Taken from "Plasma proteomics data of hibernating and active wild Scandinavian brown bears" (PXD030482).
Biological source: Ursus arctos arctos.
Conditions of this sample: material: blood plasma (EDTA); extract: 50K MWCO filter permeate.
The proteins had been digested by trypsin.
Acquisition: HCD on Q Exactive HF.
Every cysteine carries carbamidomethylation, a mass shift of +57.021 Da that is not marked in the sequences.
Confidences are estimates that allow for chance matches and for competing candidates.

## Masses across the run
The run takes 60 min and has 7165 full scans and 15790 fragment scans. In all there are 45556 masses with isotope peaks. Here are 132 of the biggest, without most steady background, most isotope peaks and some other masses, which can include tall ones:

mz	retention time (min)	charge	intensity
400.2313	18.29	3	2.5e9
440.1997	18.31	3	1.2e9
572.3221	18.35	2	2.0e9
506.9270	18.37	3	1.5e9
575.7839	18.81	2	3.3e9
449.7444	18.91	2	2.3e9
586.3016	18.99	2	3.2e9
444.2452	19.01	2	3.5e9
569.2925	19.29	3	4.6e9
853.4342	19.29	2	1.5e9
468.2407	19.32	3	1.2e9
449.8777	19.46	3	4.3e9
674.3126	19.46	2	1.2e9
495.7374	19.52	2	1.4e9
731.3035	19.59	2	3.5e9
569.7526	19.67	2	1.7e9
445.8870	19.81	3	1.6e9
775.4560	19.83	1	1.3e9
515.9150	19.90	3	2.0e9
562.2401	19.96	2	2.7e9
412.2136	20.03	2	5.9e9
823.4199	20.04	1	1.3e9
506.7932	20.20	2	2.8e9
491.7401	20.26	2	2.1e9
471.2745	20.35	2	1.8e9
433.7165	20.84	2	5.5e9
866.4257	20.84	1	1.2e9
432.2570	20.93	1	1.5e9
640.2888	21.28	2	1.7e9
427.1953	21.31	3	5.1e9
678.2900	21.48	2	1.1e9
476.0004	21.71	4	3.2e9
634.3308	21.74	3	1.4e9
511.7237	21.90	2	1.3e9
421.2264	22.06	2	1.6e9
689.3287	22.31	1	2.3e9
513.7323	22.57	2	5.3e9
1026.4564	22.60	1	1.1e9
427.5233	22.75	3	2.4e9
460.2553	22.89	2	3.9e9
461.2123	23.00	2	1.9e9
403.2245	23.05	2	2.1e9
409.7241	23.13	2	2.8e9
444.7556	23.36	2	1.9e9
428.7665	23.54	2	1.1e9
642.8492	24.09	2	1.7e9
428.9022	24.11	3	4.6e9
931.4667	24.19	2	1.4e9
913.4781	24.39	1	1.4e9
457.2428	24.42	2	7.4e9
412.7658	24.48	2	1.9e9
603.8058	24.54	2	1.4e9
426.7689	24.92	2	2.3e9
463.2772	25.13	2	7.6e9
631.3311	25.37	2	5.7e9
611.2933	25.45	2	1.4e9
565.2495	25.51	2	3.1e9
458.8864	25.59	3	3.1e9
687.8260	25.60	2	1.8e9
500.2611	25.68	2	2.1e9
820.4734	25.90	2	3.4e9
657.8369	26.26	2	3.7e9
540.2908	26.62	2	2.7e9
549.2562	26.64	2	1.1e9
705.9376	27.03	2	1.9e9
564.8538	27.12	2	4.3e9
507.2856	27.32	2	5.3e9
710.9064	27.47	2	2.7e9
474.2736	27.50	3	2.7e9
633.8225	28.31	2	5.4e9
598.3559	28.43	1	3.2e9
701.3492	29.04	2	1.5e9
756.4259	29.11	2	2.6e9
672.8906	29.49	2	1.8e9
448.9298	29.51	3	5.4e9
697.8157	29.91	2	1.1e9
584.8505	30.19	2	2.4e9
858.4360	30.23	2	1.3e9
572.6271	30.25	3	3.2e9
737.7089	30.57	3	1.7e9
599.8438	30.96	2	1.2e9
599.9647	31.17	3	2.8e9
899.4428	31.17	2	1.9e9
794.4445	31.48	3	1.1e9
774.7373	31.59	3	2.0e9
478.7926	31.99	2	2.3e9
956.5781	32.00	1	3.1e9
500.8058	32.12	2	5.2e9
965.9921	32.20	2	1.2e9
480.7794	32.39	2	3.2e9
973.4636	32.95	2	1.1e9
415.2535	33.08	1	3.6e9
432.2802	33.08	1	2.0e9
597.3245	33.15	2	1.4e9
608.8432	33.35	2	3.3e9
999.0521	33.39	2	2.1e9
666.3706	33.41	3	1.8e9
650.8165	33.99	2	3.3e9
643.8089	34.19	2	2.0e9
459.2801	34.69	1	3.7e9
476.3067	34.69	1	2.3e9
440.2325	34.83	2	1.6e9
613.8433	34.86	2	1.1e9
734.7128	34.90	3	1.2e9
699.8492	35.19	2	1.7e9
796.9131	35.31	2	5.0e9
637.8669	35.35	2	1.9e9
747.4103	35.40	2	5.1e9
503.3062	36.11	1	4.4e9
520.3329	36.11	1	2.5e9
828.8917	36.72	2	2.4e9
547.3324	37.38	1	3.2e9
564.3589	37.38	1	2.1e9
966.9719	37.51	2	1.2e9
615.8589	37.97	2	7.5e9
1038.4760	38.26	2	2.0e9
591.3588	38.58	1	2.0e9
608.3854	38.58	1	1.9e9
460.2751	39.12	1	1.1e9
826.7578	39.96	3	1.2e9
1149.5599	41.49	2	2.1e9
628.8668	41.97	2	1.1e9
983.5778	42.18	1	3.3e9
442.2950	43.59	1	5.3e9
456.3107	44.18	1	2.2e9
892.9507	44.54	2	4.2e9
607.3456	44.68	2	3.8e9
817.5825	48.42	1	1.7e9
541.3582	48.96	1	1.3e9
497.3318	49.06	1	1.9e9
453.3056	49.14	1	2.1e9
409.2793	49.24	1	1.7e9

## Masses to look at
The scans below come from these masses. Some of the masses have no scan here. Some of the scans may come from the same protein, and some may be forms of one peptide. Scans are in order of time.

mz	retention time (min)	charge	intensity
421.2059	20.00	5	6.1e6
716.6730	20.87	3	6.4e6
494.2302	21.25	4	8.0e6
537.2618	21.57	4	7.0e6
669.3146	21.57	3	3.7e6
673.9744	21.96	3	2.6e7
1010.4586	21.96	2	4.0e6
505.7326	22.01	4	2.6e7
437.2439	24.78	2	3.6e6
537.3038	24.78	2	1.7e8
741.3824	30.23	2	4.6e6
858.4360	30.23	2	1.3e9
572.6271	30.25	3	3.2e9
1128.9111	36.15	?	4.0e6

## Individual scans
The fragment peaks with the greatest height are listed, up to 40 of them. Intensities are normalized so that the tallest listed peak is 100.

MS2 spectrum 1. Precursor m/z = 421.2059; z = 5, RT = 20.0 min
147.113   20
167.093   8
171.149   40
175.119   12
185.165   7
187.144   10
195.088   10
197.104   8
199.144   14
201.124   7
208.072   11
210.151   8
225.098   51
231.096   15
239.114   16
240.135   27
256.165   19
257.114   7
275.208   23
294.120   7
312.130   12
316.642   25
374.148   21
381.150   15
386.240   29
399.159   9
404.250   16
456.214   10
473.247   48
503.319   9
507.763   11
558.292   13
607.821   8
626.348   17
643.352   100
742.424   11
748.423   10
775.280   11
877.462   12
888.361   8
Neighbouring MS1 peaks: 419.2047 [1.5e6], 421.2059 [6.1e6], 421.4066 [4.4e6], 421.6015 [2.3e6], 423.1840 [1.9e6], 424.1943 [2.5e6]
Candidate peptides:
1. SHSSFS(-h2o)CLVTHEGSTVEKK | fair
2. SHSS(-h2o)FSCLVTHEGSTVEKK | speculative
3. SHS(-h2o)SFSCLVTHEGSTVEKK | speculative
Too few site-determining ions to place the modification firmly.
Protein: Ig-like domain-containing protein (A0A452QAK1, Ursus americanus)
What each peak is (best match): y1 = 147.113; a2 = 197.104; b2 = 225.098; y2 = 275.208; b3-18 = 294.120; b3 = 312.130; b4-18 = 381.150; y3-18 = 386.240; b4 = 399.159; y3 = 404.250; y4 = 503.319; y9^2 = 507.763; y10^2 = 558.292; y11^2 = 607.821; y7 = 748.423; b7 = 775.280; y8 = 877.462; b8 = 888.361

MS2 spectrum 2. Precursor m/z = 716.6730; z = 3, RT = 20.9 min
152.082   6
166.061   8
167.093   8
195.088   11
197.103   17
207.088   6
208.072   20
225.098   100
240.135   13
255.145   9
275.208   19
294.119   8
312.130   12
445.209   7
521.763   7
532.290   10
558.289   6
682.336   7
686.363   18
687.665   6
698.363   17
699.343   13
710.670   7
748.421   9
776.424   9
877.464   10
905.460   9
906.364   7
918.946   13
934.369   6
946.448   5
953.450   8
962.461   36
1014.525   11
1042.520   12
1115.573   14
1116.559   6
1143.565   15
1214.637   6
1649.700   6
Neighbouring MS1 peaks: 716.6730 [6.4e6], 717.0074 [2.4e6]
Candidate peptides: unassigned

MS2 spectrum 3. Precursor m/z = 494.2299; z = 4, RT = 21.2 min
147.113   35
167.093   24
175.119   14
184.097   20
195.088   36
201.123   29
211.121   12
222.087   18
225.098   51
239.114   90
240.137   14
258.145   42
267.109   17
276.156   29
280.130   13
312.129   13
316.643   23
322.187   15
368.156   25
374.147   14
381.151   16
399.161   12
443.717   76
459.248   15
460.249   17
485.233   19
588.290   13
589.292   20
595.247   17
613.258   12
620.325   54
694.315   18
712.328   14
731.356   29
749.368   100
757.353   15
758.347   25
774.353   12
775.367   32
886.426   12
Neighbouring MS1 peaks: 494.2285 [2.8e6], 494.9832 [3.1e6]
Candidate peptides:
1. SHSSFSCLVT(-h2o)HEGSTVEK | speculative
Protein: Ig-like domain-containing protein (A0A452QAK1, Ursus americanus), if the peptide is right
What each peak is: y1 = 147.113; int. TV = 201.123; b2 = 225.098; int. HE-28 = 239.114; y2-18 = 258.145; int. HE = 267.109; y2 = 276.156; b3 = 312.129; b4-18 = 381.151; b4 = 399.161; y8^2 = 443.717; y4-17 = 459.248; y9^2 = 485.233; y6 = 620.325; y7-18 = 731.356; y7 = 749.368; y8 = 886.426

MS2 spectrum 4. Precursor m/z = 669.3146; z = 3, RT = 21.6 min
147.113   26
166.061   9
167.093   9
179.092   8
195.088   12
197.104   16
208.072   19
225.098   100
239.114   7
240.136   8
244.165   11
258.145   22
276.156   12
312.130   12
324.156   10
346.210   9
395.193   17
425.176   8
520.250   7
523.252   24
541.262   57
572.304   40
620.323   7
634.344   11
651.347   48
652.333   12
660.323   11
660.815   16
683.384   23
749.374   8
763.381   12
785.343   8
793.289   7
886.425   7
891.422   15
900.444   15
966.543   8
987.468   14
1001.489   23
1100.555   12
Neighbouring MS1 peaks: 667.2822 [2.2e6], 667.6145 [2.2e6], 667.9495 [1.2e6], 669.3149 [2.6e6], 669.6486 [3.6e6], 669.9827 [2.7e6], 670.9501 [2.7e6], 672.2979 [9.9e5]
Candidate peptides:
1. SHSSFSCLVTHE(me)GSTVEK | good
Protein: Ig-like domain-containing protein (A0A452QAK1, Ursus americanus)
What each peak is: y1 = 147.113; a2 = 197.104; b2 = 225.098; y2-18 = 258.145; y2 = 276.156; b3 = 312.130; int. HE(me)GS = 425.176; y6 = 620.323; y7 = 763.381; b7 = 793.289; y16^2 = 891.422; y8 = 900.444; y9 = 1001.489; y10 = 1100.555

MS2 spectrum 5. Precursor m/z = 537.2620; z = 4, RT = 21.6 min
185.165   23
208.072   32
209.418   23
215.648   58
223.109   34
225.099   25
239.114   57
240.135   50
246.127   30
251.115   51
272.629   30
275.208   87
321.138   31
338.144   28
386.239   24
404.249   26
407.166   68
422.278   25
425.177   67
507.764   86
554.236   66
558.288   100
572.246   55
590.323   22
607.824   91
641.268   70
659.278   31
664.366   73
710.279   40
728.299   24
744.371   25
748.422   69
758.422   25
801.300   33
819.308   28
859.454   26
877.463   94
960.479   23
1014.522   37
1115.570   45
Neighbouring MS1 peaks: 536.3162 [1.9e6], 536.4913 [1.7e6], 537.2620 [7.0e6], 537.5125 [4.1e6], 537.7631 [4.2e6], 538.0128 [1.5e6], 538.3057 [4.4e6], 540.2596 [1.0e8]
Candidate peptides:
1. (+26)-SHSSFSCLVTHEGSTVEKK | good
Protein: Ig-like domain-containing protein (A0A452QAK1, Ursus americanus)
What each peak is: int. HS = 225.099; int. TH = 239.114; b2 = 251.115; y2 = 275.208; b6-18^2 = 321.138; b3 = 338.144; y3-18 = 386.239; y3 = 404.249; b4-18 = 407.166; b4 = 425.177; y9^2 = 507.764; b5-18 = 554.236; y10^2 = 558.288; b5 = 572.246; y11^2 = 607.824; b6-18 = 641.268; b6 = 659.278; y12^2 = 664.366; y7 = 748.422; b7-18 = 801.300; b7 = 819.308; y8-18 = 859.454; y8 = 877.463; y9 = 1014.522; y10 = 1115.570

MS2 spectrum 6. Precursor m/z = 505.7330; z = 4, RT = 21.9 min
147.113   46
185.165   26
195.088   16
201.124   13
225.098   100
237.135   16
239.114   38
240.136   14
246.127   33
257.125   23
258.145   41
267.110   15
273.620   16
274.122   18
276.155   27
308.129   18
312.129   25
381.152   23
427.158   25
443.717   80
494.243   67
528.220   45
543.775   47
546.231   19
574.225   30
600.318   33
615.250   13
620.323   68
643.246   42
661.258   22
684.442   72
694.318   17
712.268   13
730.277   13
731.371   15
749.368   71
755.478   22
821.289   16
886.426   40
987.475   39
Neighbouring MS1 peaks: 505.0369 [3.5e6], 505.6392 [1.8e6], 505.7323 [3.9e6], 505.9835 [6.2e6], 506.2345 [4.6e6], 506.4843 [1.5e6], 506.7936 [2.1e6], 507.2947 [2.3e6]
Compared with scan 4, the neutral mass is about 13.98 Da heavier. The peaks in common include scan 4's b2, b3, y1, y2 and y6.
Candidate peptides:
1. SHSSFS(fo)CLVTHEGSTVEK | good
Protein: Ig-like domain-containing protein (A0A452QAK1, Ursus americanus)
What each peak is: y1 = 147.113; int. VT = 201.124; b2 = 225.098; int. TH = 239.114; int. CL-28 = 246.127; y2-18 = 258.145; int. HE = 267.110; b5^2 = 273.620; int. CL = 274.122; y2 = 276.155; b3 = 312.129; b4-18 = 381.152; y8^2 = 443.717; y9^2 = 494.243; b5-18 = 528.220; y10^2 = 543.775; b5 = 546.231; y11^2 = 600.318; y6 = 620.323; b6-18 = 643.246; b6 = 661.258; y7 = 749.368; b7 = 821.289; y8 = 886.426; y9 = 987.475

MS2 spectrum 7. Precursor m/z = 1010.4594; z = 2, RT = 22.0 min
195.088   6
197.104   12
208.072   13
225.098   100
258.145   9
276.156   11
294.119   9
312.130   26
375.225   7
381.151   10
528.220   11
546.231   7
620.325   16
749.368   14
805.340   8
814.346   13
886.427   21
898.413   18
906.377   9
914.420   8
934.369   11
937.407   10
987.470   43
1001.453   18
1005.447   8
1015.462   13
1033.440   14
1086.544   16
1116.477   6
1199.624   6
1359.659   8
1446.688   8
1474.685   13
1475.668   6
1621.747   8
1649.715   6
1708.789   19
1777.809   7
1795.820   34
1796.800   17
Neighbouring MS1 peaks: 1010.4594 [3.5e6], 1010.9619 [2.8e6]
Same neutral mass as scan 6, at another charge and at about the same time. Recurring here: scan 6's b2, b3, b5, y2, y6, y7, y8 and y9.
Candidate peptides:
1. SHSSFS(fo)CLVTHEGSTVEK | good
Protein: Ig-like domain-containing protein (A0A452QAK1, Ursus americanus)
What each peak is: a2 = 197.104; b2 = 225.098; y2-18 = 258.145; y2 = 276.156; b3-18 = 294.119; b3 = 312.130; y3 = 375.225; b4-18 = 381.151; b5-18 = 528.220; b5 = 546.231; y6 = 620.325; y7 = 749.368; b15-18^2 = 814.346; y8 = 886.427; y16^2 = 898.413; a8 = 906.377; b8 = 934.369; b17^2 = 937.407; y9 = 987.470; p-18^2 = 1001.453; a9 = 1005.447; b9 = 1033.440; y10 = 1086.544; b10-18 = 1116.477; y11 = 1199.624; y12 = 1359.659; y13 = 1474.685; y14 = 1621.747; y15 = 1708.789; y16-18 = 1777.809; y16 = 1795.820

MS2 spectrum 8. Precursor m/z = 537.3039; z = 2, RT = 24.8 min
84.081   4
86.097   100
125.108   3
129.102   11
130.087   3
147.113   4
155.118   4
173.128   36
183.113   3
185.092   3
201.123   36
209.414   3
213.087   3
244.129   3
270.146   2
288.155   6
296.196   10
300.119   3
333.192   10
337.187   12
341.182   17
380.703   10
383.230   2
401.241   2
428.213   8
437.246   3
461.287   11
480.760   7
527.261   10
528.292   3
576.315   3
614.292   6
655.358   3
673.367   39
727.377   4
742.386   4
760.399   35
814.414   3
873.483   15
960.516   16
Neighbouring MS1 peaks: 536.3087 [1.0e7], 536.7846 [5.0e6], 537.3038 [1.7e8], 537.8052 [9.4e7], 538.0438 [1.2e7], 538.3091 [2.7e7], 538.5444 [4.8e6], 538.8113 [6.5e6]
Candidate peptides:
1. LSLSPDKWK | firm
Protein: Ig-like domain-containing protein (A0A452QAK1, Ursus americanus)
What each peak is: Imm-K-17 = 84.081; Imm-L/I = 86.097; y1-18 = 129.102; y1-17 = 130.087; y1 = 147.113; a2 = 173.128; b2-18 = 183.113; int. SP = 185.092; b2 = 201.123; int. PD = 213.087; int. DK = 244.129; int. SLS-18 = 270.146; int. SLS = 288.155; b3-18 = 296.196; int. SPD = 300.119; y2 = 333.192; y5^2 = 337.187; int. PDK = 341.182; y6^2 = 380.703; b4-18 = 383.230; b4 = 401.241; int. SPDK = 428.213; y7^2 = 437.246; y3 = 461.287; y8^2 = 480.760; int. PDKW = 527.261; y4 = 576.315; y5-18 = 655.358; y5 = 673.367; y6-18 = 742.386; y6 = 760.399; y7 = 873.483; y8 = 960.516

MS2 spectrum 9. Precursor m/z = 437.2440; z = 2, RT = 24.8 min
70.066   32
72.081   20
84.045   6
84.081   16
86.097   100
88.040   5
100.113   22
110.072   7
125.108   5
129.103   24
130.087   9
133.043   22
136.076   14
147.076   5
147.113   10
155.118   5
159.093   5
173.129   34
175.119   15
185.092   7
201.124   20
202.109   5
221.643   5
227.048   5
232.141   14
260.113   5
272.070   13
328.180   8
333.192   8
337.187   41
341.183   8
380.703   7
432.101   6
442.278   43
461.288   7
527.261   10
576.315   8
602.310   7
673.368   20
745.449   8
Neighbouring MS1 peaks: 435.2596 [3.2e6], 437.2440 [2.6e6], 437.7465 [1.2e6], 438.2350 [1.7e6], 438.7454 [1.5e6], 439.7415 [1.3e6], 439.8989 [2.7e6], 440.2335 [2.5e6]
Against scan 8, the neutral mass is about 200.12 Da lighter. The two peak together, so the shorter may have broken off the longer in the ion source. Shared peaks include that scan's b2, y1, y2, y3, y4, y5, y5^2 and y6^2.
Candidate peptides:
1. LSPDKWK | firm
Protein: Ig-like domain-containing protein (A0A452QAK1, Ursus americanus)
What each peak is: Imm-P = 70.066; Imm-K-17 = 84.081; Imm-L/I = 86.097; Imm-D = 88.040; y1-18 = 129.103; y1-17 = 130.087; y1 = 147.113; Imm-W = 159.093; a2 = 173.129; int. SP = 185.092; b2 = 201.124; y5-18^2 = 328.180; y2 = 333.192; y5^2 = 337.187; int. PDK = 341.183; y6^2 = 380.703; y3 = 461.288; int. PDKW = 527.261; y4 = 576.315; y5 = 673.368

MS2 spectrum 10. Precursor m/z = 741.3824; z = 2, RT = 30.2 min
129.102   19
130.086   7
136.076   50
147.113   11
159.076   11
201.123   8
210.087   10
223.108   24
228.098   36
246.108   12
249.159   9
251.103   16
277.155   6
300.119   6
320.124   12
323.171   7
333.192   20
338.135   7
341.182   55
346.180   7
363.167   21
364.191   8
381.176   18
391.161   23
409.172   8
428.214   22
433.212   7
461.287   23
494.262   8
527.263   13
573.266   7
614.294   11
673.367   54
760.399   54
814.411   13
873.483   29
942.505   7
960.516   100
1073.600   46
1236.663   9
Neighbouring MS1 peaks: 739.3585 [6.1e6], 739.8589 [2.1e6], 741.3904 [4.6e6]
Against scan 8, the neutral mass is about 408.16 Da heavier. The peaks in common include that scan's y1, y2, y3, y5, y6, y7 and y8.
Candidate peptides:
1. ASSYLSLSPDKWK | firm
Protein: Ig-like domain-containing protein (A0A452QAK1, Ursus americanus)
What each peak is: y1-18 = 129.102; y1-17 = 130.086; Imm-Y = 136.076; y1 = 147.113; b2 = 159.076; int. LS = 201.123; int. SY-28 = 223.108; b3-18 = 228.098; b3 = 246.108; int. YL-28 = 249.159; int. SY = 251.103; int. YL = 277.155; int. SPD = 300.119; int. SSY-18 = 320.124; y2 = 333.192; int. SSY = 338.135; int. PDK = 341.182; a4 = 381.176; b4-18 = 391.161; b4 = 409.172; int. SPDK = 428.214; y3 = 461.287; int. PDKW = 527.263; y5 = 673.367; y6 = 760.399; y7 = 873.483; y8-18 = 942.505; y8 = 960.516; y9 = 1073.600; y10 = 1236.663

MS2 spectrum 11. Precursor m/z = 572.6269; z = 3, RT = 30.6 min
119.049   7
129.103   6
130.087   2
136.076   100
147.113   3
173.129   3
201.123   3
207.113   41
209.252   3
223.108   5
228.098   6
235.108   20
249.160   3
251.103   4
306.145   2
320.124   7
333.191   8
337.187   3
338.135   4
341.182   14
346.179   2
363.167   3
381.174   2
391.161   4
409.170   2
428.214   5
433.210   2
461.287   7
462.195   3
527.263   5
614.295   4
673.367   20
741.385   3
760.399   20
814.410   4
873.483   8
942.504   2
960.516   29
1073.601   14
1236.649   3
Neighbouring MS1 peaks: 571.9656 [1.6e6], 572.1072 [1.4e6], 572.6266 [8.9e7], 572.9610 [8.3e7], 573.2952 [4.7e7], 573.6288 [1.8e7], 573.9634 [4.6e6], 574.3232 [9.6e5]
Compared with scan 10, the neutral mass is about 234.11 Da heavier. Recurring here: scan 10's y1, y2, y3, y5, y6, y7, y8 and y9.
Candidate peptides:
1. YAASSYLSLSPDKWK | firm
Protein: Ig-like domain-containing protein (A0A452QAK1, Ursus americanus)
What each peak is: y1-18 = 129.103; y1-17 = 130.087; Imm-Y = 136.076; y1 = 147.113; int. LS-28 = 173.129; int. LS = 201.123; a2 = 207.113; int. SY-28 = 223.108; b2 = 235.108; int. SY = 251.103; b3 = 306.145; int. SSY-18 = 320.124; y2 = 333.191; y5^2 = 337.187; int. SSY = 338.135; int. PDK = 341.182; int. ASSY = 409.170; int. SPDK = 428.214; y3 = 461.287; b5-18 = 462.195; int. PDKW = 527.263; y5 = 673.367; y13^2 = 741.385; y6 = 760.399; y7 = 873.483; y8-18 = 942.504; y8 = 960.516; y9 = 1073.601

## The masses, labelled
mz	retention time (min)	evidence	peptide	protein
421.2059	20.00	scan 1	SHSSFS(-h2o)CLVTHEGSTVEKK (site uncertain)	Ig-like domain-containing protein (A0A452QAK1)
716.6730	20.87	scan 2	unlabelled	-
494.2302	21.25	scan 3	SHSSFSCLVT(-h2o)HEGSTVEK (only a guess)	Ig-like domain-containing protein (A0A452QAK1), if the peptide is right
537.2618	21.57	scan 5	(+26)-SHSSFSCLVTHEGSTVEKK	Ig-like domain-containing protein (A0A452QAK1)
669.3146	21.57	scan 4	SHSSFSCLVTHE(me)GSTVEK	Ig-like domain-containing protein (A0A452QAK1)
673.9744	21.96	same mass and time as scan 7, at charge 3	SHSSFS(fo)CLVTHEGSTVEK	Ig-like domain-containing protein (A0A452QAK1)
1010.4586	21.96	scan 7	SHSSFS(fo)CLVTHEGSTVEK	Ig-like domain-containing protein (A0A452QAK1)
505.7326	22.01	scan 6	SHSSFS(fo)CLVTHEGSTVEK	Ig-like domain-containing protein (A0A452QAK1)
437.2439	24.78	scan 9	LSPDKWK	Ig-like domain-containing protein (A0A452QAK1)
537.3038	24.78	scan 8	LSLSPDKWK	Ig-like domain-containing protein (A0A452QAK1)
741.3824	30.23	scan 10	ASSYLSLSPDKWK	Ig-like domain-containing protein (A0A452QAK1)
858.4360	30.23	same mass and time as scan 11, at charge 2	YAASSYLSLSPDKWK	Ig-like domain-containing protein (A0A452QAK1)
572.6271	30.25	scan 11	YAASSYLSLSPDKWK	Ig-like domain-containing protein (A0A452QAK1)
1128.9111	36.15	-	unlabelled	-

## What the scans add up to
- Scans 1, 4, 5, 6, 7, 8, 9, 10 and 11: 6 peptides of Ig-like domain-containing protein (A0A452QAK1, Ursus americanus). These scans cover residues 138-171 of its 178 residues. Scan 3 may belong here too.